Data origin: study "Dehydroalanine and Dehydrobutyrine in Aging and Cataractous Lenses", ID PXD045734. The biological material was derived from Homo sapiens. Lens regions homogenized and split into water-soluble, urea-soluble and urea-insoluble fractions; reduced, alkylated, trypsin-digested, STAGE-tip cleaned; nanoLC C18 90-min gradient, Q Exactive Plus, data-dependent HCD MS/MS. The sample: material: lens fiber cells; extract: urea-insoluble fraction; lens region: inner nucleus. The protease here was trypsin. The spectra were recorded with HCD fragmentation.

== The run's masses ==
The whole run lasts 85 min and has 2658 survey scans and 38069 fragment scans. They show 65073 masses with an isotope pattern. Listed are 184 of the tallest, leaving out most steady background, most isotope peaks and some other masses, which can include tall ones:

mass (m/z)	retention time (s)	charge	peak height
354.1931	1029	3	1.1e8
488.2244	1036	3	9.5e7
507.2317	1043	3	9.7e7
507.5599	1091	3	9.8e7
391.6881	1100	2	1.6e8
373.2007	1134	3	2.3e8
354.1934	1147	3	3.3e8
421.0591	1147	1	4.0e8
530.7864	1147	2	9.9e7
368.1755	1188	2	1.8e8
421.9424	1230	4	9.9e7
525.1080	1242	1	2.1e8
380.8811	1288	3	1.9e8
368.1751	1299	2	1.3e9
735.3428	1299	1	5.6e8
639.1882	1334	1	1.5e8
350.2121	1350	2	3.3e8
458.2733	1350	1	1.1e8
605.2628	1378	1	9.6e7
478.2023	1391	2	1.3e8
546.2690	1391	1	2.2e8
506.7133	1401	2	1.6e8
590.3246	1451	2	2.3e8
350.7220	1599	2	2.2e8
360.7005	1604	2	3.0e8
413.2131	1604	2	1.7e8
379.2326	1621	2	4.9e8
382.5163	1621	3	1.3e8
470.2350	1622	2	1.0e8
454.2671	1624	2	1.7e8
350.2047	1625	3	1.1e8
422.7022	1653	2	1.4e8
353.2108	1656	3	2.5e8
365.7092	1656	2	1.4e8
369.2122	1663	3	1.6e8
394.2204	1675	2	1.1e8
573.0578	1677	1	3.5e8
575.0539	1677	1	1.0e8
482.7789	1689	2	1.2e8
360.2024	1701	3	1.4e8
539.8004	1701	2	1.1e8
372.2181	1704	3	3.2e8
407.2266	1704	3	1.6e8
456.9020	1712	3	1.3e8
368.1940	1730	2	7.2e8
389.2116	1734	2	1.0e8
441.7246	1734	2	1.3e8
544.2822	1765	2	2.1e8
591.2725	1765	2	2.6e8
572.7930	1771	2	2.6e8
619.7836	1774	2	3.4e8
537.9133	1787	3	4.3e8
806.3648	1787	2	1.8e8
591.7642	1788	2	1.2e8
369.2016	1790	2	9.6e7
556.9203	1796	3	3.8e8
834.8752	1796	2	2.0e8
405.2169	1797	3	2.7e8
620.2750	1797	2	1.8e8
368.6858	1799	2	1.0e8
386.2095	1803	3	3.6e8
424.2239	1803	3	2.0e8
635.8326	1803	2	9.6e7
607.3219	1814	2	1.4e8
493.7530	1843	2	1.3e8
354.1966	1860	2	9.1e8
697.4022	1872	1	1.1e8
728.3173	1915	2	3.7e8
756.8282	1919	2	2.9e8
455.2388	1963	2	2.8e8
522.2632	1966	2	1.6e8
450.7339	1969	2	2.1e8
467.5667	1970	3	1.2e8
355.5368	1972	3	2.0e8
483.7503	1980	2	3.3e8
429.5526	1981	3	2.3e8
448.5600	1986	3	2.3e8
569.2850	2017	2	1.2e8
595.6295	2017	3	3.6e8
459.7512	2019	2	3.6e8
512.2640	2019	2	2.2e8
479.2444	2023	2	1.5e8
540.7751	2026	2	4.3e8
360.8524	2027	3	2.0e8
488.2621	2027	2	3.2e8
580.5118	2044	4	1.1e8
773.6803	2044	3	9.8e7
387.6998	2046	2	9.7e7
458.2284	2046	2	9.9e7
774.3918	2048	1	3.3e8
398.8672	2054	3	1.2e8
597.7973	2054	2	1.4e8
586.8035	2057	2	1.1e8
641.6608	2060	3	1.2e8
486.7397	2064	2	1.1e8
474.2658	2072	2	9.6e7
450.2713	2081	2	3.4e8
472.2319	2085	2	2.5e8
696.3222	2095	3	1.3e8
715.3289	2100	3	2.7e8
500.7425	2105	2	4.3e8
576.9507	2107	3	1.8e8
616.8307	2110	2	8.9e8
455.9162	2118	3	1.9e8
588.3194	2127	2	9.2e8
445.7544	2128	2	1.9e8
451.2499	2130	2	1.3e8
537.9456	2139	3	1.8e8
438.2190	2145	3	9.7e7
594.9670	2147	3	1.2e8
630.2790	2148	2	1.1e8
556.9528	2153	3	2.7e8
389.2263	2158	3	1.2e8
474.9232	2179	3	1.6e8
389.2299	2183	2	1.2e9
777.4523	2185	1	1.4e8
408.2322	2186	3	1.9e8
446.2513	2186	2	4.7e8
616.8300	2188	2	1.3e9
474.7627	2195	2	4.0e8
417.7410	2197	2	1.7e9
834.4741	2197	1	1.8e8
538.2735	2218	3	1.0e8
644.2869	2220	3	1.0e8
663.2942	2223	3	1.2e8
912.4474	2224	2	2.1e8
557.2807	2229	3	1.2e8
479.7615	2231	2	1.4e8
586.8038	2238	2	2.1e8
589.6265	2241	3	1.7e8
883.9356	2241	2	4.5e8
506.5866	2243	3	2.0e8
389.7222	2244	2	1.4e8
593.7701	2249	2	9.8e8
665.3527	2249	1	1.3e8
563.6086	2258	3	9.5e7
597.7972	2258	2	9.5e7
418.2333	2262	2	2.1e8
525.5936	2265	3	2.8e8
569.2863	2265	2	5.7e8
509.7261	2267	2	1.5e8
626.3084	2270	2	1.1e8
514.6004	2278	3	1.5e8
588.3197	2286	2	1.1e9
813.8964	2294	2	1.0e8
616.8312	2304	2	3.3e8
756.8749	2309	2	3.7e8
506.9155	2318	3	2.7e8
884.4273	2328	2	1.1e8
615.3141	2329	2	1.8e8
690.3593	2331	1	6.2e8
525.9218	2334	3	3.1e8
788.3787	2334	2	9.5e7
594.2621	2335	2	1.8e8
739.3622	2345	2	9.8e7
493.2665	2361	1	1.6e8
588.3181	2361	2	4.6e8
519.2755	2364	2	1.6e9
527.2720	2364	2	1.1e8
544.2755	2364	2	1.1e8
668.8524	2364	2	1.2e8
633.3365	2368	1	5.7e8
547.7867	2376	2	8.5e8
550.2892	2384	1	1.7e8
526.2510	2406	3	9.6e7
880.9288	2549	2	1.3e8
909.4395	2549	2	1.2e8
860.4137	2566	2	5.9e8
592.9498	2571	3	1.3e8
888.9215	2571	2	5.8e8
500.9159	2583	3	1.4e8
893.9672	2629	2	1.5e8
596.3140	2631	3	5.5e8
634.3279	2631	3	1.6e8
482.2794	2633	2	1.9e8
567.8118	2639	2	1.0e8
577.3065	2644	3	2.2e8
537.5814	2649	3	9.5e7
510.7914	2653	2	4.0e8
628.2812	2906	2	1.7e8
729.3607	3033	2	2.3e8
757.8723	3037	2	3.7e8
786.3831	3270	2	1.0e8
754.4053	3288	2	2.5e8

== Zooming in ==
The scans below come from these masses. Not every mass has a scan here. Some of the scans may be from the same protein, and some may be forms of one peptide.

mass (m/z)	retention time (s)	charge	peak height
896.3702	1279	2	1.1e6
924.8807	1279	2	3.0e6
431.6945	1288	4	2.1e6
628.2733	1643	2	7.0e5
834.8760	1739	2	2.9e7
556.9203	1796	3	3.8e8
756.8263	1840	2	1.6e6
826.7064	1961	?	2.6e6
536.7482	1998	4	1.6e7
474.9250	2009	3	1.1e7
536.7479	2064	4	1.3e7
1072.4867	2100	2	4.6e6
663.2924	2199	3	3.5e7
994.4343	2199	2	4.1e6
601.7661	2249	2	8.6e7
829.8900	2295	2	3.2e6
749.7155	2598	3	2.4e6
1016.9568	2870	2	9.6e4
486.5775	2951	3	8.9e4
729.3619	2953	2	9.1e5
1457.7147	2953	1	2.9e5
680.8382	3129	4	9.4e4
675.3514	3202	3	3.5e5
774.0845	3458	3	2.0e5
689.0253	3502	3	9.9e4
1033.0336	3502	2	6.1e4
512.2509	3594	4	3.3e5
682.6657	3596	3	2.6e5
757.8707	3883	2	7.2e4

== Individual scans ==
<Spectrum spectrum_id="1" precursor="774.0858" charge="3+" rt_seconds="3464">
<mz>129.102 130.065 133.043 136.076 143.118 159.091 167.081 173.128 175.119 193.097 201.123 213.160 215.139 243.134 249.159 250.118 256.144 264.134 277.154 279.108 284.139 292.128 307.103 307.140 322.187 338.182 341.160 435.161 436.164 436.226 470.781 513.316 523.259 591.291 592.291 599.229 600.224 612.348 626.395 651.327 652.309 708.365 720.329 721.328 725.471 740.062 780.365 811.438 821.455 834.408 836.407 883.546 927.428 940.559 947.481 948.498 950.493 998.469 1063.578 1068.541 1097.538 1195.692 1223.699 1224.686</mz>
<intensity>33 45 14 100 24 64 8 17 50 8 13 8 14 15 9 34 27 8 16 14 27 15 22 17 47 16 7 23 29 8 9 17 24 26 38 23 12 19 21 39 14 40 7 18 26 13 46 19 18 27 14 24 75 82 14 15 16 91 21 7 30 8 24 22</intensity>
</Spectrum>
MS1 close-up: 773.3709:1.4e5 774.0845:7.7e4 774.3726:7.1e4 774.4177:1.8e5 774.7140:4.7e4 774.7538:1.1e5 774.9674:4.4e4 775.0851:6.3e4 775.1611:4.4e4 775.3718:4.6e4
Possible identities:
  [Carbamidomethyl]-VRSIIVSAGPWVAFEQSNFR - speculative
Explained peaks: {"y8": 998.469, "b9": 940.559, "y7": 927.428, "imm(W)": 159.091, "y1": 175.119, "y2": 322.187, "y6": 780.365, "y5": 651.327, "a1": 129.102, "y9": 1097.538, "int(PW-CO)": 256.144, "int(PW)": 284.139, "b6": 725.471, "b8": 883.546, "y4": 523.259, "b11": 1223.699, "b5": 626.395, "b11++": 612.348, "b4": 513.316, "int(SI-CO)": 173.128, "int(SI)": 201.123, "b9++": 470.781, "int(IV)": 213.160, "a11": 1195.692, "y3": 436.226, "int(GPW)": 341.160}

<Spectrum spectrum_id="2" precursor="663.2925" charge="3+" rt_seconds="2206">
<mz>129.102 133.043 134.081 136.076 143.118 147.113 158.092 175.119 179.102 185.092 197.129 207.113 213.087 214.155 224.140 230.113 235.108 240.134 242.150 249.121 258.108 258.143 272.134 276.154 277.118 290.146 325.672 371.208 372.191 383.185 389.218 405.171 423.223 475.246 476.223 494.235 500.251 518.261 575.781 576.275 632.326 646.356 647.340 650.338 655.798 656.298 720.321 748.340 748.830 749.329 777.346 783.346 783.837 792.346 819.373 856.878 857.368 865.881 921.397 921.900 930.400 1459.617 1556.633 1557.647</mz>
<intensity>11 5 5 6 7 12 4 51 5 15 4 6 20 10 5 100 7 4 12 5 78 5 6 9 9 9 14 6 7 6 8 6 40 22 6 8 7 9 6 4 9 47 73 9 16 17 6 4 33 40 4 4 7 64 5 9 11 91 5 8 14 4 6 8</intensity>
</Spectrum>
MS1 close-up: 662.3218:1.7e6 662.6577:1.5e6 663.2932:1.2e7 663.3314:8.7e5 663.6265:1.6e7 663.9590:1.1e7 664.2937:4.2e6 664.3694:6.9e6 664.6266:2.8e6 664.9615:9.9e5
Possible identities:
  [Carbamidomethyl]-AEFSGEC[Carbamidomethyl]SNLADRGFDR - good
Explained peaks: {"a2": 230.113, "y15++": 865.881, "b2": 258.108, "y14++": 792.346, "y1": 175.119, "y13++ M+1": 749.329, "y13++": 748.830, "y8++": 475.246, "y11++ M+1": 656.298, "y11++": 655.798, "y16++": 930.400, "y5++": 325.672, "y15-NH3++": 857.368, "y5-H2O": 632.326, "y5": 650.338, "y2": 290.146, "y15-H2O++": 856.878, "int(EF)": 277.118, "y16-H2O++ M+1": 921.900, "y4": 494.235, "int(FS)": 235.108, "y14-NH3++": 783.837, "y12++": 720.321, "y2-H2O": 272.134, "y6++": 383.185, "y4-H2O": 476.223, "int(FS-CO)": 207.113, "y10++": 575.781, "y7-NH3": 819.373, "int(EF-CO)": 249.121, "y16-H2O++": 921.397, "imm(C(cam))": 133.043, "y14-H2O++": 783.346, "y6-NH3": 748.340, "y1-NH3": 158.092}

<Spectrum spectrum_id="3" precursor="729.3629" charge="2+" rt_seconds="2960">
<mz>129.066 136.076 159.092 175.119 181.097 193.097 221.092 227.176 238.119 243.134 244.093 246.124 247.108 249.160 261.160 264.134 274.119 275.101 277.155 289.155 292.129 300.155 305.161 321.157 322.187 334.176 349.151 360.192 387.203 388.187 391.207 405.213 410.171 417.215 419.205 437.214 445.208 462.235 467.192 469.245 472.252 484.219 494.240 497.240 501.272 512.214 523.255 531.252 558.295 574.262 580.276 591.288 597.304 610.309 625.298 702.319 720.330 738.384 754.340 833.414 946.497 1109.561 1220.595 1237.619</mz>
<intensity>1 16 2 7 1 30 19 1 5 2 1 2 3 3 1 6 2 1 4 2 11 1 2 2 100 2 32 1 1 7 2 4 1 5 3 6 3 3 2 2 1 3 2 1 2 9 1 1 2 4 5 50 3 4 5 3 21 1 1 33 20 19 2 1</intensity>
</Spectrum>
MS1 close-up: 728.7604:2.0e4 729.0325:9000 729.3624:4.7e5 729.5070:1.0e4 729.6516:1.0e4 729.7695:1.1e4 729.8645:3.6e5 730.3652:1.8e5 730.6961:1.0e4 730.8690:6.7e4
Possible identities:
  GYQYLLEPGDFR - firm
Explained peaks: {"y2": 322.187, "y5": 591.288, "y7": 833.414, "b3": 349.151, "a2": 193.097, "y6": 720.330, "y8": 946.497, "y9": 1109.561, "b2": 221.092, "imm(Y)": 136.076, "int(YQ)": 292.129, "b4": 512.214, "y1": 175.119, "int(YQ-CO)": 264.134, "y3": 437.214, "y7++": 417.215, "b5": 625.298, "int(QYL)": 405.213, "int(YL)": 277.155, "y5-NH3": 574.262, "y10-H2O++": 610.309, "y6-H2O": 702.319, "int(YL-CO)": 249.160, "a5": 597.304, "a4": 484.219, "y3-H2O": 419.205, "int(LE)": 243.134, "a3": 321.157, "y2-NH3": 305.161, "y10-NH3": 1220.595, "y4": 494.240, "y10": 1237.619, "b6": 738.384, "int(LL)": 227.176}

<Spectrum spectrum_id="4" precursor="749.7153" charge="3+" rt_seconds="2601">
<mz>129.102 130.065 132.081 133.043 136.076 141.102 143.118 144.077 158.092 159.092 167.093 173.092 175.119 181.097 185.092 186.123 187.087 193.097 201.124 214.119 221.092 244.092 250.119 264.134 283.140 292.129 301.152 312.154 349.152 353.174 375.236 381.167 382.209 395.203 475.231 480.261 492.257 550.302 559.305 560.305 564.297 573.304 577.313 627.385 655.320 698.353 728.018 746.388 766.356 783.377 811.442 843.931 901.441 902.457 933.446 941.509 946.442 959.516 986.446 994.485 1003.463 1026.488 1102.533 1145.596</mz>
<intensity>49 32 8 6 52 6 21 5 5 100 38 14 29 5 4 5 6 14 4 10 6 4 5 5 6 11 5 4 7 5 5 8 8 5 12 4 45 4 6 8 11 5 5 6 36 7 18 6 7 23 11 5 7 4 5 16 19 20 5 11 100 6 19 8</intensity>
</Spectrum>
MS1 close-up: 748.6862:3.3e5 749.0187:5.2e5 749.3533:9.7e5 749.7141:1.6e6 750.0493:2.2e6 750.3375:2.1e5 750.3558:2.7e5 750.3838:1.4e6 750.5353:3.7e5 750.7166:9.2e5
Possible identities:
  [Carbamidomethyl]-VGSVKVSSGTWVGYQYPGYR - fair
Explained peaks: {"imm(W)": 159.092, "y8": 1003.463, "imm(Y)": 136.076, "a1": 129.102, "y4": 492.257, "y5": 655.320, "y1": 175.119, "y6": 783.377, "b10": 959.516, "y9": 1102.533, "y7": 946.442, "b10-H2O": 941.509, "int(GY-CO)": 193.097, "y4-NH3": 475.231, "int(YQ)": 292.129, "b11-H2O++": 564.297, "b2": 214.119, "b11": 1145.596, "b4-H2O": 382.209, "y6-NH3": 766.356, "int(GYQ)": 349.152, "b3-H2O": 283.140, "int(GY)": 221.092, "b6": 627.385, "b3": 301.152, "y1-NH3": 158.092, "y8-NH3": 986.446, "a2": 186.123, "b11++": 573.304, "y3": 395.203, "int(YQ-CO)": 264.134, "b10++": 480.261}

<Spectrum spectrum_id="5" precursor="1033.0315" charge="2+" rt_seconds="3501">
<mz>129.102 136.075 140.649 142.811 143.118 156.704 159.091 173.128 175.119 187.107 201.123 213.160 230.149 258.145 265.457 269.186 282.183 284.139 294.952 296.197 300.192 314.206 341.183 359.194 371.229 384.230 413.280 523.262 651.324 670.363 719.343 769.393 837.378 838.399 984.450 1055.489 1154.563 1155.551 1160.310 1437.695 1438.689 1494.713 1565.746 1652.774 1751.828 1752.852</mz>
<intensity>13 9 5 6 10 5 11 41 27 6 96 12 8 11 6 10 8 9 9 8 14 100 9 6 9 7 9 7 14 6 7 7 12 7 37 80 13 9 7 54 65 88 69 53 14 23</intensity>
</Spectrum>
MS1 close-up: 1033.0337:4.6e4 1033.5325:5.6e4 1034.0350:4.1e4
Possible identities:
  SIIVSAGPWVAFE[Carbamidomethyl]QSNFR - good
Explained peaks: {"b3": 314.206, "b2": 201.123, "y12": 1494.713, "y8": 1055.489, "y13": 1565.746, "y11 M+1": 1438.689, "y11": 1437.695, "y14": 1652.774, "a2": 173.128, "y7": 984.450, "y1": 175.119, "int(IVS)": 300.192, "y5": 651.324, "y15": 1751.828, "y9": 1154.563, "y6": 837.378, "int(IV)": 213.160, "int(VSA)": 258.145, "imm(W)": 159.091, "int(PW)": 284.139, "b4": 413.280, "int(IVSA)": 371.229, "b3-H2O": 296.197, "int(IVS-H2O)": 282.183, "y4": 523.262, "y11++": 719.343, "int(VS)": 187.107}

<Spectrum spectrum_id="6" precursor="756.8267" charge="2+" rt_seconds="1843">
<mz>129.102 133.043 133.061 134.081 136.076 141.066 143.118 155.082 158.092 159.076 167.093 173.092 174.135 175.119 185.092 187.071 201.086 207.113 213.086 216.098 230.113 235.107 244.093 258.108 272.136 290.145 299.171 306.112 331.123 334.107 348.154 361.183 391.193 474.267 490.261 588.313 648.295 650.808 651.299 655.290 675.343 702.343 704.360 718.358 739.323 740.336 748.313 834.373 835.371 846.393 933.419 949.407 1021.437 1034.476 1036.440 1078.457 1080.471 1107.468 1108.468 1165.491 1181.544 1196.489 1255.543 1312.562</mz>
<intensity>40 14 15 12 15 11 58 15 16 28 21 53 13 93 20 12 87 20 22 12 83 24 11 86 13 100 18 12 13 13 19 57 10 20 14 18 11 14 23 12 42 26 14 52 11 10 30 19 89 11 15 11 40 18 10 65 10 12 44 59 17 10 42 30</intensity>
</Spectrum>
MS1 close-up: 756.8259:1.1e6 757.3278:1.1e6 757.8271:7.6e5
Possible identities:
  AEFSGE[Carbamidomethyl]C[Carbamidomethyl]SNLADR - good
Explained peaks: {"y2": 290.145, "y1": 175.119, "y7": 835.371, "b2": 201.086, "y9": 1078.457, "y10": 1165.491, "y3": 361.183, "a2": 173.092, "y6": 675.343, "y8": 1021.437, "prec-NH3++": 748.313, "y11": 1312.562, "int(AD-CO)": 159.076, "int(FS)": 235.107, "y4": 474.267, "int(FS-CO)": 207.113, "b3": 348.154, "y5": 588.313, "int(NLA)": 299.171, "y1-NH3": 158.092, "imm(C(cam))": 133.043, "y2-H2O": 272.136, "int(SGE[Carbamidomethyl])": 331.123, "int(AD)": 187.071, "int(GE[Carbamidomethyl]-CO)": 216.098, "int(GE[Carbamidomethyl])": 244.093}

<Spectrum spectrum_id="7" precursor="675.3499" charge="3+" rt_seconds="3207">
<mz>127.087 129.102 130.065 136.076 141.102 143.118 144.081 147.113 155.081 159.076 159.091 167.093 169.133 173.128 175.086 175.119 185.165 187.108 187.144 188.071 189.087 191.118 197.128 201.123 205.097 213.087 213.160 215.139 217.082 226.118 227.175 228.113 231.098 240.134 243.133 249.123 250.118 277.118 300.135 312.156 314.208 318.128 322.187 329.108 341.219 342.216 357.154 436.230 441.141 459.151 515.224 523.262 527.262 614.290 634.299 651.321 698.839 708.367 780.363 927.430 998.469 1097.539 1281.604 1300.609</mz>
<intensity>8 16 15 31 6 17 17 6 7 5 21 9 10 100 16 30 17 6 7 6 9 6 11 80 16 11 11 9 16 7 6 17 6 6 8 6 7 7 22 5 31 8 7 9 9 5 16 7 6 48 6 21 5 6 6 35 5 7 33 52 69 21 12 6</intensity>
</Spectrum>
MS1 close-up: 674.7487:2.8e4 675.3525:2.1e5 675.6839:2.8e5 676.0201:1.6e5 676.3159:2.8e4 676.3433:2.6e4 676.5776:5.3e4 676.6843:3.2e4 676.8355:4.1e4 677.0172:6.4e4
Possible identities:
  SIIVSAGP[Oxidation]WVAFEQSNFR - tentative
  SIIVSAGPW[Oxidation]VAFEQSNFR - speculative
Too few site-determining ions to place the modification firmly.
Explained peaks for the leading candidate: {"a2": 173.128, "b2": 201.123, "y8": 998.469, "y7": 927.430, "y5": 651.321, "y6": 780.363, "b3": 314.208, "y1": 175.119, "int(P[Oxidation]W)": 300.135, "imm(W)": 159.091, "y4": 523.262, "y9": 1097.539, "int(IV-CO)": 185.165, "int(GP[Oxidation]W)": 357.154, "int(IV)": 213.160, "int(FE)": 277.118, "y3": 436.230, "y2": 322.187, "int(FE-CO)": 249.123, "y5-NH3": 634.299, "int(VS)": 187.108, "int(II)": 227.175, "y11++": 698.839, "int(SA)": 159.076}

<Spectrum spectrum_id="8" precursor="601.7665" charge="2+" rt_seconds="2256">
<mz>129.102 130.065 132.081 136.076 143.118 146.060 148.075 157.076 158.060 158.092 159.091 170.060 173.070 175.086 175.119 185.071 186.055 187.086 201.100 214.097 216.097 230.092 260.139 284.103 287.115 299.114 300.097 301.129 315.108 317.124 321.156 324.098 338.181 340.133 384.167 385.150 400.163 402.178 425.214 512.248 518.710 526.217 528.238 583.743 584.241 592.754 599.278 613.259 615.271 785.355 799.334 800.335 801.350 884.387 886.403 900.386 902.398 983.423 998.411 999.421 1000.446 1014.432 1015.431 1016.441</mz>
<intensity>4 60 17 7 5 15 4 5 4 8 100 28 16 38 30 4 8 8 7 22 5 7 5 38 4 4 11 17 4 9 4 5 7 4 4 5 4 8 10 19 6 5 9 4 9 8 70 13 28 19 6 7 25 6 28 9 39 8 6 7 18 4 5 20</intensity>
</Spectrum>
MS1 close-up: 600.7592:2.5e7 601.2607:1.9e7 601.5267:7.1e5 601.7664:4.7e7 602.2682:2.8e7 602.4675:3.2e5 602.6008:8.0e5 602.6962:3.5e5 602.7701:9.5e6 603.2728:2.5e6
Possible identities:
  WNTW[Oxidation]SSSYR - fair
Explained peaks: {"imm(W)": 159.091, "y5": 599.278, "y7": 902.398, "b2-NH3": 284.103, "y1": 175.119, "y6": 801.350, "y8": 1016.441, "y4": 512.248, "b2": 301.129, "y3": 425.214, "prec-H2O++": 592.754, "y1-NH3": 158.092, "b3": 402.178, "y8-NH3": 999.421, "imm(Y)": 136.076, "y2": 338.181, "y7-H2O": 884.387, "int(NT)": 216.097, "b3-NH3": 385.150, "y2-NH3": 321.156, "b3-H2O": 384.167}

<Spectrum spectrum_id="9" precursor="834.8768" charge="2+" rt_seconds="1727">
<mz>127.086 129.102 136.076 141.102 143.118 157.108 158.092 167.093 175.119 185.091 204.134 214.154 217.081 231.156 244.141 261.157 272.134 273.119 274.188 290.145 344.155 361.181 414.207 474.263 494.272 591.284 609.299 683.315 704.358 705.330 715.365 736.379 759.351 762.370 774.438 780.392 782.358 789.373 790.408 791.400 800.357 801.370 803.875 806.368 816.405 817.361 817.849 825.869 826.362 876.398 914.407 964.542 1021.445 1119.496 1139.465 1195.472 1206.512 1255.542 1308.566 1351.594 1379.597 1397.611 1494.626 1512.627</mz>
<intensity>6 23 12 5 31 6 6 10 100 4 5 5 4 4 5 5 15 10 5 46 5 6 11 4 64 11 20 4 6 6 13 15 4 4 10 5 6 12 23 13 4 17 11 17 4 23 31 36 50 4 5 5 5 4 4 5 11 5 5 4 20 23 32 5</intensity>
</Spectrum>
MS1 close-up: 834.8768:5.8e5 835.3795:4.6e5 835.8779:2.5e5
Relative to scan 6, the neutral mass is about 156.10 Da heavier. Recurring here: scan 6's y1, y2, y3 and y4.
Possible identities:
  RAE[Carbamidomethyl]FSGEC[Carbamidomethyl]SNLADR - fair
Explained peaks: {"y1": 175.119, "prec-NH3++": 826.362, "y2": 290.145, "prec-H2O++": 825.869, "b13": 1494.626, "b7-NH3": 817.361, "b12": 1379.597, "y2-H2O": 272.134, "b3": 414.207, "y2-NH3": 273.119, "y1-NH3": 158.092, "b6": 705.330, "y3": 361.181, "y1-H2O": 157.108, "y11": 1255.542, "y13": 1512.627, "b11": 1308.566, "y3-NH3": 344.155, "y9": 1021.445, "b10": 1195.472, "y4": 474.263, "a12": 1351.594}

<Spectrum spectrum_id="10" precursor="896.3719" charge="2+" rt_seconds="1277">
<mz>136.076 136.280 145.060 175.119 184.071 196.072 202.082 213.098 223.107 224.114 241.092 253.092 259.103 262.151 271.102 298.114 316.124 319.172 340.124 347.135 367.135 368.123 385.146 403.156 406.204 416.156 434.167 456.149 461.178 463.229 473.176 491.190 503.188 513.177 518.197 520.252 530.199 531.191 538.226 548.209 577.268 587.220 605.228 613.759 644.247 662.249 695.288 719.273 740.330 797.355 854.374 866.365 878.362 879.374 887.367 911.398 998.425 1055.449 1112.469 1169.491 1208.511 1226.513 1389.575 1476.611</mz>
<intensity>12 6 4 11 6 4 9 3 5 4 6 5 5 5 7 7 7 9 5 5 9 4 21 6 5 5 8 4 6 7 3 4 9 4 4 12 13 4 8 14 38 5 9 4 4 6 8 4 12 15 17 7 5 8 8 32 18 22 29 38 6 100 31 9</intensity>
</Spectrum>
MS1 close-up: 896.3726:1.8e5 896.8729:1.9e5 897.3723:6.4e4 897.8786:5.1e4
Possible identities:
  GGSGGSYGGGGSGGGYGGGSGSR - firm
Explained peaks: {"y16": 1226.513, "y15": 1169.491, "y7": 577.268, "y11": 911.398, "y17": 1389.575, "y14": 1112.469, "y13": 1055.449, "b6-H2O": 385.146, "y12": 998.425, "y10": 854.374, "y9": 797.355, "b7-H2O": 548.209, "y6": 520.252, "y8": 740.330, "imm(Y)": 136.076, "y1": 175.119, "b3": 202.082, "y3": 319.172, "y18": 1476.611, "b8-H2O": 605.228, "prec-H2O++": 887.367, "y17++": 695.288, "b5-H2O": 298.114, "y5": 463.229, "b5": 316.124, "b4-H2O": 241.092, "b6": 403.156, "b9-H2O": 662.249, "y16-H2O": 1208.511, "b3-H2O": 184.071, "y2": 262.151, "b4": 259.103, "y4": 406.204, "b10-H2O": 719.273, "y16++": 613.759, "int(GS)": 145.060}

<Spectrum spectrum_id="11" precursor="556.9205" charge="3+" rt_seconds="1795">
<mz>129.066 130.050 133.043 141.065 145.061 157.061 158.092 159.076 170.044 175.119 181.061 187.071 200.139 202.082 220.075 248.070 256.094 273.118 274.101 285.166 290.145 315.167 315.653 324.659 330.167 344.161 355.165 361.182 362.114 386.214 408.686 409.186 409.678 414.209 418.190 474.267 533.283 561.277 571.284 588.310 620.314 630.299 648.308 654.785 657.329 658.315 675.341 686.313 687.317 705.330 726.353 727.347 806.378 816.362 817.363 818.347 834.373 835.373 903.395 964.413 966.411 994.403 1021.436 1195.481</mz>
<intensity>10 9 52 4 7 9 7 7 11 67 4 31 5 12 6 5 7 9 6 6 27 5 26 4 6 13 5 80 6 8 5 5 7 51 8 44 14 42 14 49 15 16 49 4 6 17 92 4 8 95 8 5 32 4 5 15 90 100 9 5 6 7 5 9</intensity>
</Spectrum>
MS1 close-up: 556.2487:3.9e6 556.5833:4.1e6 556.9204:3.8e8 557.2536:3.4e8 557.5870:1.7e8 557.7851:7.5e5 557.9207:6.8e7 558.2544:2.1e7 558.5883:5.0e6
Relative to scan 6, the neutral mass is about 156.10 Da heavier. Recurring here: scan 6's y1, y2, y3, y4, y5, y6 and y7.
Possible identities:
  [Carbamidomethyl]-RAEFSGEC[Carbamidomethyl]SNLADR - fair
Explained peaks: {"y7": 835.373, "b6": 705.330, "y6": 675.341, "b7": 834.373, "y3": 361.182, "y1": 175.119, "imm(C(cam))": 133.043, "b3": 414.209, "b5": 648.308, "y5": 588.310, "y4": 474.267, "b4": 561.277, "a7": 806.378, "int(GE)": 187.071, "y2": 290.145, "b5-H2O++": 315.653, "y6-NH3": 658.315, "b5-H2O": 630.299, "y7-NH3": 818.347, "a5": 620.314, "y5-NH3": 571.284, "a4": 533.283, "int(SN)": 202.082, "b10": 1195.481, "y2-NH3": 273.118, "y7++": 418.190, "b6-H2O": 687.317, "a3": 386.214, "y1-NH3": 158.092, "b8": 994.403, "int(SGE-H2O)": 256.094, "int(SG)": 145.061, "int(GE-CO)": 159.076, "y7-NH3++": 409.678, "int(SGE)": 274.101, "int(C[Carbamidomethyl]S-CO)": 220.075, "y6-H2O": 657.329, "b2": 285.166, "int(C[Carbamidomethyl]SN)": 362.114, "a8": 966.411, "int(SNL)": 315.167, "y7-H2O++": 409.186, "b7-H2O++": 408.686, "y8": 964.413, "int(C[Carbamidomethyl]S)": 248.070, "y9": 1021.436, "b7-H2O": 816.362, "b11++": 654.785, "b5++": 324.659}

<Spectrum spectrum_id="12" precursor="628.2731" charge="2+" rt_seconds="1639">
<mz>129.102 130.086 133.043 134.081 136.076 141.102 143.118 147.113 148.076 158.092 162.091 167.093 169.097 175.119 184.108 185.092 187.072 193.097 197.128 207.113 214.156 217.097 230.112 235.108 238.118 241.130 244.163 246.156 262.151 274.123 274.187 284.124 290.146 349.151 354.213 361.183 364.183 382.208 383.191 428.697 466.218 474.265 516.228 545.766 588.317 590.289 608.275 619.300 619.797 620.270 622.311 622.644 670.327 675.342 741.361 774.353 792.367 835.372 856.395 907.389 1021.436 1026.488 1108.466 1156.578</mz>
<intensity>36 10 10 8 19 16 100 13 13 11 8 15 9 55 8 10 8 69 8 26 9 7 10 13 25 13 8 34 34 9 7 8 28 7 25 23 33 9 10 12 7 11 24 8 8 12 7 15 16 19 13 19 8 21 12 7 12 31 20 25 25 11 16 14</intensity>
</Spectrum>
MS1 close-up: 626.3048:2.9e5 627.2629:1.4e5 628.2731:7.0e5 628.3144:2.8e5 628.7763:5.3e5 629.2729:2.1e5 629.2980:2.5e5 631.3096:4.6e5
Compared with scan 6, the neutral mass is about 257.11 Da lighter. The peaks in common include scan 6's y1, y2, y3, y4, y6 and y7.
Possible identities:
  FSGEC[Carbamidomethyl]SNLADR - firm
Explained peaks: {"y1": 175.119, "y7": 835.372, "y2": 290.146, "a2": 207.113, "y9": 1021.436, "y3": 361.183, "y6": 675.342, "y10": 1108.466, "b2": 235.108, "y1-NH3": 158.092, "y4": 474.265, "imm(C(cam))": 133.043, "b2-H2O": 217.097}

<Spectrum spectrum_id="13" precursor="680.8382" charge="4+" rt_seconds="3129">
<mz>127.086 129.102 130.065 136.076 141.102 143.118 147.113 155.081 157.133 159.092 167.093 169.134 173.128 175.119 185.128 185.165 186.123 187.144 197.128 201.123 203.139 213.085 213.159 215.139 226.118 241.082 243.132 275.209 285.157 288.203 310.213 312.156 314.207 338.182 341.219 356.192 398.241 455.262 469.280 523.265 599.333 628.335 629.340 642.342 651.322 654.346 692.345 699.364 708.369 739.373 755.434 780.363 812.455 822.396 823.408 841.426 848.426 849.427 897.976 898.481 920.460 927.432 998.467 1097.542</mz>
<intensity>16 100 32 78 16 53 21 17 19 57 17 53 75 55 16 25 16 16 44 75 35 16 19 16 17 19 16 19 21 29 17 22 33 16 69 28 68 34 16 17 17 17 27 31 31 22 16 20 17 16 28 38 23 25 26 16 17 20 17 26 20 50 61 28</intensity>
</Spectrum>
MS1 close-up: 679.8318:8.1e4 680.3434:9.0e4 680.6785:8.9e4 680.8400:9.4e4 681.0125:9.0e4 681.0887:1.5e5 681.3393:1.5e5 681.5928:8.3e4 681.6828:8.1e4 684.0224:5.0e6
Possible identities:
  [Carbamidomethyl]-VQALEEANNDLENKIQDWYDKK - tentative
Explained peaks: {"a1": 129.102, "imm(Y)": 136.076, "imm(W)": 159.092, "b3": 356.192, "b2": 285.157, "y1": 147.113, "y2": 275.209, "y5": 739.373, "b3-H2O": 338.182, "b4": 469.280}

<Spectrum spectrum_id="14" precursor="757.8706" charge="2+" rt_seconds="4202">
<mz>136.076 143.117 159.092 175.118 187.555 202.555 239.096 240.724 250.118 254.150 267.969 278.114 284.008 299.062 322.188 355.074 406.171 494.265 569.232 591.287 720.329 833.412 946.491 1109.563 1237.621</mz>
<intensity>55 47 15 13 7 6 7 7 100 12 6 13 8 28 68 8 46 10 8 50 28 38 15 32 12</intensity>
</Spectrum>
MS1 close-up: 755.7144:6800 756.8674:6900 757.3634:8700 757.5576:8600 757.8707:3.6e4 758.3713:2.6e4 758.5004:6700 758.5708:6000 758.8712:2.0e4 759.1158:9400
Compared with scan 3, the neutral mass is about 57.02 Da heavier. Recurring here: that scan's y1, y2, y5, y6, y7, y8, y9 and y10. Moved by the same mass: that scan's b2 to 278.114, b3 to 406.171, b4 to 569.232.
Possible identities:
  [Carbamidomethyl]-GYQYLLEPGDFR - fair
Explained peaks: {"a2": 250.118, "y2": 322.188, "imm(Y)": 136.076, "y5": 591.287, "b3": 406.171, "y7": 833.412, "y9": 1109.563, "y6": 720.329, "y8": 946.491, "b2": 278.114, "y1": 175.118, "y10": 1237.621, "b4": 569.232}

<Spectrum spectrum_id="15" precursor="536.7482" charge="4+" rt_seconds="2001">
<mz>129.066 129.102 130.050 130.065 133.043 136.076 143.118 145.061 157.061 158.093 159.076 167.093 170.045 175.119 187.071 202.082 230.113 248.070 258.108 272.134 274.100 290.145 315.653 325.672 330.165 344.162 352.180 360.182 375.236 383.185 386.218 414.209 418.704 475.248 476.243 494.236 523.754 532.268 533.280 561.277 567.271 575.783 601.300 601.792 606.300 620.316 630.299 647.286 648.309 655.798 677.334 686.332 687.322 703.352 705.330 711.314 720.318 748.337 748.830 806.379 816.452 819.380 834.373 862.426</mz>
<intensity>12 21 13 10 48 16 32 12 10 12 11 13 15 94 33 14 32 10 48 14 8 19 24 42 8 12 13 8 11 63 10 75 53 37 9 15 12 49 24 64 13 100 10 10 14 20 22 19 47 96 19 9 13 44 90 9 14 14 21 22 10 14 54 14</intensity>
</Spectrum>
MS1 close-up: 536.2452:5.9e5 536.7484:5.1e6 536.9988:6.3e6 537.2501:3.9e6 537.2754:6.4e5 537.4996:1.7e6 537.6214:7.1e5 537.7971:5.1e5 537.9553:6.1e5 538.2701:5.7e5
Against scan 2, this peptide measures about 156.11 Da heavier. Shared peaks include scan 2's y4, y5++, y6++, y8++, y10++, y11++, y12++ and y13++. Shifted by that mass: scan 2's b2 to 414.209 (b3 here).
Possible identities:
  [Carbamidomethyl]-RAEFSGEC[Carbamidomethyl]SNLADRGFDR - fair
Explained peaks: {"y10++": 575.783, "y11++": 655.798, "y1": 175.119, "b6": 705.330, "b3": 414.209, "b4": 561.277, "y6++": 383.185, "b7": 834.373, "y7++": 418.704, "y9++": 532.268, "imm(C(cam))": 133.043, "b5": 648.309, "y5++": 325.672, "y8++": 475.248, "int(GE)": 187.071, "b5-H2O++": 315.653, "a4": 533.280, "a7": 806.379, "b5-H2O": 630.299, "y13++": 748.830, "a5": 620.316, "y11-NH3++": 647.286, "a6": 677.334, "y2": 290.145, "y4": 494.236, "y7-NH3": 819.380, "int(SN)": 202.082, "y6-NH3": 748.337, "y2-H2O": 272.134, "y12++": 720.318, "y10-NH3++": 567.271, "b6-H2O": 687.322, "y1-NH3": 158.093, "b6-H2O++": 344.162, "int(SG)": 145.061, "y9-NH3++": 523.754, "int(GE-CO)": 159.076, "int(C[Carbamidomethyl]S)": 248.070, "a3": 386.218, "y12-H2O++": 711.314}

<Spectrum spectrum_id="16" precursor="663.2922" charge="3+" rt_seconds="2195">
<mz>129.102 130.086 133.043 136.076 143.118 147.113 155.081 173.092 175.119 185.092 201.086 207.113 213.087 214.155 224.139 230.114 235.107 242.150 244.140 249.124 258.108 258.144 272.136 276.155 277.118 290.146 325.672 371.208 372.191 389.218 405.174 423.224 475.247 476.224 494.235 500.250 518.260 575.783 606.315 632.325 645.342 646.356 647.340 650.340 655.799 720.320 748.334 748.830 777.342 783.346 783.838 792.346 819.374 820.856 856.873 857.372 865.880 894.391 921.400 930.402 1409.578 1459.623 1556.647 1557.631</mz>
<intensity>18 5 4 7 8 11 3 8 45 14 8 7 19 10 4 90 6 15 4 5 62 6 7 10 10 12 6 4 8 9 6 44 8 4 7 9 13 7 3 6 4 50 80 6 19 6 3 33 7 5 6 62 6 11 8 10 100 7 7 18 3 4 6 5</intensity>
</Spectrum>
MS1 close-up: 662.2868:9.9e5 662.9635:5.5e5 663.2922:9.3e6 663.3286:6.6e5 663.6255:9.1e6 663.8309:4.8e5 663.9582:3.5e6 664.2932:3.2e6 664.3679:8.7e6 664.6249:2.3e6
The same precursor as scan 2 and at about the same time. Recurring here: that scan's y8++, y10++, y11++, y12++, y13++, y14++, y15++ and y16++.
Possible identities:
  [Carbamidomethyl]-AEFSGEC[Carbamidomethyl]SNLADRGFDR - good
Explained peaks: {"y15++": 865.880, "a2": 230.114, "y14++": 792.346, "b2": 258.108, "y1": 175.119, "y13++": 748.830, "y11++": 655.799, "y16++": 930.402, "y2": 290.146, "int(EF)": 277.118, "y15-NH3++": 857.372, "y8++": 475.247, "y15-H2O++": 856.873, "y2-H2O": 272.136, "y16-H2O++": 921.400, "y4": 494.235, "y10++": 575.783, "int(FS-CO)": 207.113, "y12++": 720.320, "y7-NH3": 819.374, "b3": 405.174, "y5-H2O": 632.325, "y5++": 325.672, "y14-NH3++": 783.838, "y5": 650.340, "int(FS)": 235.107, "y14-H2O++": 783.346, "int(EF-CO)": 249.124, "y4-H2O": 476.224, "imm(C(cam))": 133.043, "y6-NH3": 748.334}

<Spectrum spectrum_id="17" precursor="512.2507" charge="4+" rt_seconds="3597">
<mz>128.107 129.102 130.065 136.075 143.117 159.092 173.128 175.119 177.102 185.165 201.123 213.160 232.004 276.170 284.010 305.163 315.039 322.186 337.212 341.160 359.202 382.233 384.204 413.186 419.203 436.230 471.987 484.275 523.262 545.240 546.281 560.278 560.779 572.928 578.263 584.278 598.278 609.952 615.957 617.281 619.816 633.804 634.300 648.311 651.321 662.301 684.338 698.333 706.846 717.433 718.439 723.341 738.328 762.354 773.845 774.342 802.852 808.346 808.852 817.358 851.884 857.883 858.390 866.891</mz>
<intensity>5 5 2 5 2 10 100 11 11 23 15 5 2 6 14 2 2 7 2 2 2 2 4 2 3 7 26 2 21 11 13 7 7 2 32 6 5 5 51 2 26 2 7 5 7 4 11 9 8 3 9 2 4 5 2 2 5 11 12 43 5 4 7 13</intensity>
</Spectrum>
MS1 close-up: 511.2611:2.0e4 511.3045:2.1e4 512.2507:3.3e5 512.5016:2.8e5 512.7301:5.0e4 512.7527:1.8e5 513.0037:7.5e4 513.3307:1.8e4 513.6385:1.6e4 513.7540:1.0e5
Relative to scan 5, this peptide measures about 19.07 Da lighter. Recurring here: scan 5's b2, y1, y4 and y5.
Possible identities:
  SIIVSAGPWVAFEQSNFR with a calcium ion in place of two protons (+37.947 Da); the site is not settled - good
Explained peaks: {"a2": 173.128, "y14++": 817.358, "int(IV-CO)": 185.165, "y4": 523.262, "b2": 201.123, "y15++": 866.891, "y14-H2O++ M+1": 808.852, "y1": 175.119, "y14-H2O++": 808.346, "imm(W)": 159.092, "y15-H2O++ M+1": 858.390, "y2": 322.186, "y5-NH3": 634.300, "y3": 436.230, "y5": 651.321, "int(IV)": 213.160, "y12++": 738.328, "y15-H2O++": 857.883, "y3-NH3": 419.203, "y13++ M+1": 774.342, "int(GPW)": 341.160, "y2-NH3": 305.163, "y13++": 773.845}

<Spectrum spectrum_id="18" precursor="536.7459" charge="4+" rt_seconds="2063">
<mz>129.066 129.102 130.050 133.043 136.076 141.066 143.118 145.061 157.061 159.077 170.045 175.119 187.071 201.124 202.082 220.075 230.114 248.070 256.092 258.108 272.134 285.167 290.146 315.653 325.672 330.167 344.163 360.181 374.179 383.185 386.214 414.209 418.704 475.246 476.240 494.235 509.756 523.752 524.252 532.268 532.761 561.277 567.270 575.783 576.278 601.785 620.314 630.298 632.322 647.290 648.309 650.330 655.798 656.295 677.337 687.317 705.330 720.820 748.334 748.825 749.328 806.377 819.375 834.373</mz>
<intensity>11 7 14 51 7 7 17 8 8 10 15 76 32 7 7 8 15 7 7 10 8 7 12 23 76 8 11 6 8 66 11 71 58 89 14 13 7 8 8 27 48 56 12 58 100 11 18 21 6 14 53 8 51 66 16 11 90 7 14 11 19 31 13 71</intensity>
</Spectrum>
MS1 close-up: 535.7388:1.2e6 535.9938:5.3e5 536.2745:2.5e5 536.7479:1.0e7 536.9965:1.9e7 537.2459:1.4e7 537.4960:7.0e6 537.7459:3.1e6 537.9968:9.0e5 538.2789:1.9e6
Compared with scan 2, the neutral mass is about 156.10 Da heavier. Recurring here: scan 2's y4, y5, y5++, y6++, y8++, y10++, y11++ and y13++. Shifted by that mass: that scan's b2 to 414.209 (b3 here).
Possible identities:
  [Carbamidomethyl]-RAEFSGEC[Carbamidomethyl]SNLADRGFDR - fair
Explained peaks: {"b6": 705.330, "y8++": 475.246, "y5++": 325.672, "y1": 175.119, "b7": 834.373, "b3": 414.209, "y11++ M+1": 656.295, "y6++": 383.185, "y7++": 418.704, "y10++": 575.783, "b4": 561.277, "b5": 648.309, "imm(C(cam))": 133.043, "y11++": 655.798, "int(GE)": 187.071, "a7": 806.377, "y9++": 532.268, "b5-H2O++": 315.653, "b5-H2O": 630.298, "y13++ M+1": 749.328, "a5": 620.314, "a6": 677.337, "y6-NH3": 748.334, "y11-NH3++": 647.290, "y7-NH3": 819.375, "y4": 494.235, "y2": 290.146, "y10-NH3++": 567.270, "b6-H2O": 687.317, "a3": 386.214, "b6-H2O++": 344.163, "y13++": 748.825, "int(GE-CO)": 159.077, "y9-NH3++ M+1": 524.252, "int(C[Carbamidomethyl]S-CO)": 220.075, "int(SG)": 145.061, "y9-NH3++": 523.752, "y6-H2O++": 374.179, "y2-H2O": 272.134, "y5": 650.330, "int(SN)": 202.082, "b2": 285.167, "int(C[Carbamidomethyl]S)": 248.070, "y5-H2O": 632.322}

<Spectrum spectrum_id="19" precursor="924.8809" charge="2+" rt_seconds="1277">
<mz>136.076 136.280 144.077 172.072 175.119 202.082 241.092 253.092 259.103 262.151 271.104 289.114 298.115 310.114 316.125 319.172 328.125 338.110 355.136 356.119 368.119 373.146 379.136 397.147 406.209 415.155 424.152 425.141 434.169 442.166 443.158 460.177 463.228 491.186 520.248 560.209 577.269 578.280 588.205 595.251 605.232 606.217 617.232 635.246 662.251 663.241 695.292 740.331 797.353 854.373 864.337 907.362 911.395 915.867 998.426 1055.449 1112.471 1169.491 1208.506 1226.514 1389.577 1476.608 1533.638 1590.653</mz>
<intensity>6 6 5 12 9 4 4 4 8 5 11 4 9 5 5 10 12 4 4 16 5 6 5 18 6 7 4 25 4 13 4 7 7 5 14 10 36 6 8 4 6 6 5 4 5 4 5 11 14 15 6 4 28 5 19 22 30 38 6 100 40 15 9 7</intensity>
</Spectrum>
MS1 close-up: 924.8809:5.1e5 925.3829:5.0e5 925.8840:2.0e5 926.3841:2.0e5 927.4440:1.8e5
Possible identities:
  [Carbamidomethyl]-GGSGGSYGGGGSGGGYGGGSGSR - speculative
Explained peaks: {"y16": 1226.514, "y17": 1389.577, "y15": 1169.491, "y7": 577.269, "y14": 1112.471, "y11": 911.395, "y13": 1055.449, "y12": 998.426, "y18": 1476.608, "y10": 854.373, "y6": 520.248, "y9": 797.353, "b6-H2O": 442.166, "b2": 172.072, "y8": 740.331, "y3": 319.172, "b4-H2O": 298.115, "y1": 175.119, "y19": 1533.638, "b3": 259.103, "y5": 463.228, "y20": 1590.653, "b6": 460.177, "b7-H2O": 605.232, "y16-H2O": 1208.506, "y4": 406.209, "imm(Y)": 136.076, "b5": 373.146, "b8-H2O": 662.251, "prec-H2O++": 915.867, "a2": 144.077, "b4": 316.125, "y17++": 695.292, "y2": 262.151, "int(GSG)": 202.082, "b5-H2O": 355.136, "b3-H2O": 241.092, "int(SGGS)": 289.114}

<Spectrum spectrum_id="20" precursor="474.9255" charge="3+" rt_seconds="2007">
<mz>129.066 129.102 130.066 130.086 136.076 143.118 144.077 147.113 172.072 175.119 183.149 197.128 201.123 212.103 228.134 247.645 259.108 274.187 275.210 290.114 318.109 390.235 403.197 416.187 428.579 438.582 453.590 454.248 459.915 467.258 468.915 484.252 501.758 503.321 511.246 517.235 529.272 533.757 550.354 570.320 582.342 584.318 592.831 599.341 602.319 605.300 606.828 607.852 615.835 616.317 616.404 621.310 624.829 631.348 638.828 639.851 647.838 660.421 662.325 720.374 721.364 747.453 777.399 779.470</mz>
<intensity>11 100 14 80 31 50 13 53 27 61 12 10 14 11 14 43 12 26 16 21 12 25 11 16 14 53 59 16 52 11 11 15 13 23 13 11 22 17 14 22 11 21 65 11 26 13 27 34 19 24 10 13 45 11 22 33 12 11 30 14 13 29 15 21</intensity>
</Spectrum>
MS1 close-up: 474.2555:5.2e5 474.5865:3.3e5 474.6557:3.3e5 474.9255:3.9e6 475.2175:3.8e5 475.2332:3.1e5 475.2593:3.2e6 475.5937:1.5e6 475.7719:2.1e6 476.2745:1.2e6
Possible identities:
  [Carbamidomethyl]-SDRLM[Oxidation]SFRPIK - fair
Explained peaks: {"y1-H2O": 129.102, "y1-NH3": 130.086, "prec-CH4SO+++": 453.590, "y1": 147.113, "y10-CH4SO++": 607.852, "y10++": 639.851, "y6": 747.453, "b10++": 638.828, "b4": 529.272, "b8++": 533.757, "b3": 416.187, "y5": 660.421, "y10-NH3++": 631.348, "y9++": 582.342, "prec-H2O+++": 468.915}

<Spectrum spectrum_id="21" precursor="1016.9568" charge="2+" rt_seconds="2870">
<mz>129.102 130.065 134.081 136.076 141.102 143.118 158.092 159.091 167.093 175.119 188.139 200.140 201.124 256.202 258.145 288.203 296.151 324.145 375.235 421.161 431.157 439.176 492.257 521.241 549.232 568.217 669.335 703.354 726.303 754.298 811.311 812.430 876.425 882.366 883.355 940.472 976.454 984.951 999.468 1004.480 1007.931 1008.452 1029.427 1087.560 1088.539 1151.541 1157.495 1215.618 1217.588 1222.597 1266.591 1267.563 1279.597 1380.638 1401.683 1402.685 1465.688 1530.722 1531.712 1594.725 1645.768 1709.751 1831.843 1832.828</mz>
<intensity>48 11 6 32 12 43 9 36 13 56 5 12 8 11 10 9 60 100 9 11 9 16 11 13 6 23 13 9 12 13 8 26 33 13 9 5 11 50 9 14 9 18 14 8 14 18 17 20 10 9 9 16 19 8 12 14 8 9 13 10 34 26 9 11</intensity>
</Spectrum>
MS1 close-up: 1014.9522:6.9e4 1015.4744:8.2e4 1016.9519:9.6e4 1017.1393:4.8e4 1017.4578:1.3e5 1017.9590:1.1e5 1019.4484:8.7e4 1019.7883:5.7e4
Possible identities:
  HWN[Deamidated]EWGAFQPQM[Oxidation]Q[Deamidated]SLR - tentative
  HWN[Deamidated]EWGAFQPQ[Deamidated]M[Oxidation]QSLR - tentative
  HWN[Deamidated]EWGAFQP[Oxidation]Q[Deamidated]MQSLR - speculative
Too few site-determining ions to place the modification firmly.
Explained peaks for the leading candidate: {"b2": 324.145, "a2": 296.151, "y1": 175.119, "prec-CH4SO++": 984.951, "imm(W)": 159.091, "y14-CH4SO": 1645.768, "y7": 876.425, "y7-CH4SO": 812.430, "y14": 1709.751, "b4": 568.217, "y11-CH4SO": 1215.618, "y11": 1279.597, "prec-NH3++": 1008.452, "y9": 1151.541, "b9": 1157.495, "b3": 439.176, "b8": 1029.427, "y8": 1004.480, "y12-CH4SO M+1": 1402.685, "b5": 754.298, "b7": 882.366, "a5": 726.303, "y12-CH4SO": 1401.683, "b3-H2O": 421.161, "y13": 1594.725, "y3": 375.235, "int(WN[Deamidated]E)": 431.157, "y15-CH4SO": 1831.843, "prec-H2O++": 1007.931, "y2": 288.203, "y1-NH3": 158.092, "y10": 1222.597, "y12": 1465.688, "b6": 811.311, "int(SL)": 201.124}

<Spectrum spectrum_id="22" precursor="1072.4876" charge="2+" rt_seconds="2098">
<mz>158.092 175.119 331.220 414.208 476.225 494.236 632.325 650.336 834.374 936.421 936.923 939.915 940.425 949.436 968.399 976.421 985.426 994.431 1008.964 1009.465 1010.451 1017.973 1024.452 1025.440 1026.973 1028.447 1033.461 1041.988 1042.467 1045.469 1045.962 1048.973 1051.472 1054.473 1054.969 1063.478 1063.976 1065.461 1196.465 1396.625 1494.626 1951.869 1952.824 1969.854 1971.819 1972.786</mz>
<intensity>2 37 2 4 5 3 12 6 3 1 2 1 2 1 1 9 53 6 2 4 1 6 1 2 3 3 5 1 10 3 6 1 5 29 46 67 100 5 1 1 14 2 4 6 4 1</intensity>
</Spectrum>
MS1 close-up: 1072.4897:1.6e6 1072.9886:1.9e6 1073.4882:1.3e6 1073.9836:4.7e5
Possible identities:
  RAE[Carbamidomethyl]FSGEC[Carbamidomethyl]SNLADRGFDR - speculative
  [Carbamidomethyl]-RAEFSGEC[Carbamidomethyl]SNLADRGFDR - speculative
Too few site-determining ions to place the modification firmly.
Explained peaks for the leading candidate: {"prec-NH3++": 1063.976, "prec-H2O++": 1063.478, "b17++": 985.426, "y1": 175.119, "b13": 1494.626, "y5-H2O": 632.325, "b17-H2O++": 976.421, "y17++": 994.431, "b17": 1969.854, "y5": 650.336, "y4-H2O": 476.225, "b17-NH3": 1952.824, "b3": 414.208, "b7": 834.374, "y4": 494.236, "y1-NH3": 158.092}

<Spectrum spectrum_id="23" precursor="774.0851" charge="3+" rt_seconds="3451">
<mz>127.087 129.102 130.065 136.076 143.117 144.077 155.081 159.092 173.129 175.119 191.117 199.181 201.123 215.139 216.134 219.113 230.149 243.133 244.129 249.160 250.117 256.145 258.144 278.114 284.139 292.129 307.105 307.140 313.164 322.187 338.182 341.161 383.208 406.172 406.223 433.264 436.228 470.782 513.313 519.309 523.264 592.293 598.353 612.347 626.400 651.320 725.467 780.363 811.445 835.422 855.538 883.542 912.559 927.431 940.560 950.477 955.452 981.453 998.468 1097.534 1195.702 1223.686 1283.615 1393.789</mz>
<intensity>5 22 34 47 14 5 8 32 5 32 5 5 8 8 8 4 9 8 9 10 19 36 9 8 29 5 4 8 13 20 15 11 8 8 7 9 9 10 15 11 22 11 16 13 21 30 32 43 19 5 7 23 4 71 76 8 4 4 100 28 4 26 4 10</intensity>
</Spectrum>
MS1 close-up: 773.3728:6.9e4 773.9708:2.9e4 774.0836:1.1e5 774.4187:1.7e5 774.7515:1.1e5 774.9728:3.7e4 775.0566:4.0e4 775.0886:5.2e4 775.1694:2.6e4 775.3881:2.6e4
Compared with scan 5, the neutral mass is about 255.19 Da heavier. Recurring here: that scan's y1, y4 and y5.
Possible identities:
  [Carbamidomethyl]-VRSIIVSAGPWVAFEQSNFR - tentative
Explained peaks: {"y8": 998.468, "b9": 940.560, "y7": 927.431, "y6": 780.363, "int(PW-CO)": 256.145, "y1": 175.119, "imm(W)": 159.092, "b6": 725.467, "y5": 651.320, "int(PW)": 284.139, "y9": 1097.534, "b11": 1223.686, "b8": 883.542, "y4": 523.264, "a1": 129.102, "b5": 626.400, "y2": 322.187, "b4": 513.313, "b11++": 612.347, "b10++": 519.309, "int(GPW)": 341.161, "b13": 1393.789, "b9++": 470.782, "y3": 436.228, "b8-H2O++": 433.264, "int(VSA)": 258.144, "b3-NH3": 383.208, "int(GP)": 155.081, "int(SI)": 201.123, "a8": 855.538, "int(GP-CO)": 127.087, "int(AF-CO)": 191.117, "int(SI-CO)": 173.129, "a11": 1195.702, "int(AF)": 219.113, "a9": 912.559, "y10": 1283.615}

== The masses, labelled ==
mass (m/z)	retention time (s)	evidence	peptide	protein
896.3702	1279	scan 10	GGSGGSYGGGGSGGGYGGGSGSR	KRT9 (or a close relative), a contaminant
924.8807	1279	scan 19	[Carbamidomethyl]-GGSGGSYGGGGSGGGYGGGSGSR (only a guess)	KRT9 (or a close relative), a contaminant, if the peptide is right
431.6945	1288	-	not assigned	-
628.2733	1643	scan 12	FSGEC[Carbamidomethyl]SNLADR	CRYBB1
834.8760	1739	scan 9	RAE[Carbamidomethyl]FSGEC[Carbamidomethyl]SNLADR (uncertain)	CRYBB1, if the peptide is right
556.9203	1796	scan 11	[Carbamidomethyl]-RAEFSGEC[Carbamidomethyl]SNLADR (uncertain)	CRYBB1, if the peptide is right
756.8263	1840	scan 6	AEFSGE[Carbamidomethyl]C[Carbamidomethyl]SNLADR	CRYBB1
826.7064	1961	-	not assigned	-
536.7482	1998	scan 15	[Carbamidomethyl]-RAEFSGEC[Carbamidomethyl]SNLADRGFDR (uncertain)	CRYBB1, if the peptide is right
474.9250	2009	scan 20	[Carbamidomethyl]-SDRLM[Oxidation]SFRPIK (uncertain)	CRYBB1, if the peptide is right
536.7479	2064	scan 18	[Carbamidomethyl]-RAEFSGEC[Carbamidomethyl]SNLADRGFDR (uncertain)	CRYBB1, if the peptide is right
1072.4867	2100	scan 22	RAE[Carbamidomethyl]FSGEC[Carbamidomethyl]SNLADRGFDR (only a guess)	CRYBB1, if the peptide is right
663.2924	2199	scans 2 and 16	[Carbamidomethyl]-AEFSGEC[Carbamidomethyl]SNLADRGFDR	CRYBB1
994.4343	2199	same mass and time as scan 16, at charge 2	[Carbamidomethyl]-AEFSGEC[Carbamidomethyl]SNLADRGFDR	CRYBB1
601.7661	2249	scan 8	WNTW[Oxidation]SSSYR (uncertain)	CRYBB1, if the peptide is right
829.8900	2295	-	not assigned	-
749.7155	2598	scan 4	[Carbamidomethyl]-VGSVKVSSGTWVGYQYPGYR (uncertain)	CRYBB1, if the peptide is right
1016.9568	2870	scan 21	HWN[Deamidated]EWGAFQPQM[Oxidation]Q[Deamidated]SLR (site uncertain)	CRYBB1
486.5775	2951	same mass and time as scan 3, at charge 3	GYQYLLEPGDFR	CRYBB1
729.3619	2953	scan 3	GYQYLLEPGDFR	CRYBB1
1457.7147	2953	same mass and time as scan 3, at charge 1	GYQYLLEPGDFR	CRYBB1
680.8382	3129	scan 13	[Carbamidomethyl]-VQALEEANNDLENKIQDWYDKK (only a guess)	KRT9 (or a close relative), a contaminant, if the peptide is right
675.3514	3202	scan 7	SIIVSAGP[Oxidation]WVAFEQSNFR (only a guess)	CRYBB1, if the peptide is right
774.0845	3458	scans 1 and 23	[Carbamidomethyl]-VRSIIVSAGPWVAFEQSNFR (uncertain)	CRYBB1, if the peptide is right
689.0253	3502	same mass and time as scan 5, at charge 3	SIIVSAGPWVAFE[Carbamidomethyl]QSNFR	CRYBB1
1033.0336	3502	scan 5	SIIVSAGPWVAFE[Carbamidomethyl]QSNFR	CRYBB1
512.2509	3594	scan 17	SIIVSAGPWVAFEQSNFR with a calcium ion in place of two protons (+37.947 Da); the site is not settled	CRYBB1
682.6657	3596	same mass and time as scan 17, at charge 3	SIIVSAGPWVAFEQSNFR + a calcium ion in place of two protons (+37.947 Da) (site open)	CRYBB1
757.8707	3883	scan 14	[Carbamidomethyl]-GYQYLLEPGDFR (uncertain)	CRYBB1, if the peptide is right

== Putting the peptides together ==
- Scans 2, 3, 5, 6, 12, 16, 17 and 21: 6 peptides of Beta-crystallin B1 (CRYBB1, P53674). These scans cover residues 74-90, 93-110 and 203-230 of its 252 residues. Scans 1, 4, 7, 8, 9, 11, 14, 15, 18, 20, 22 and 23 may belong here too.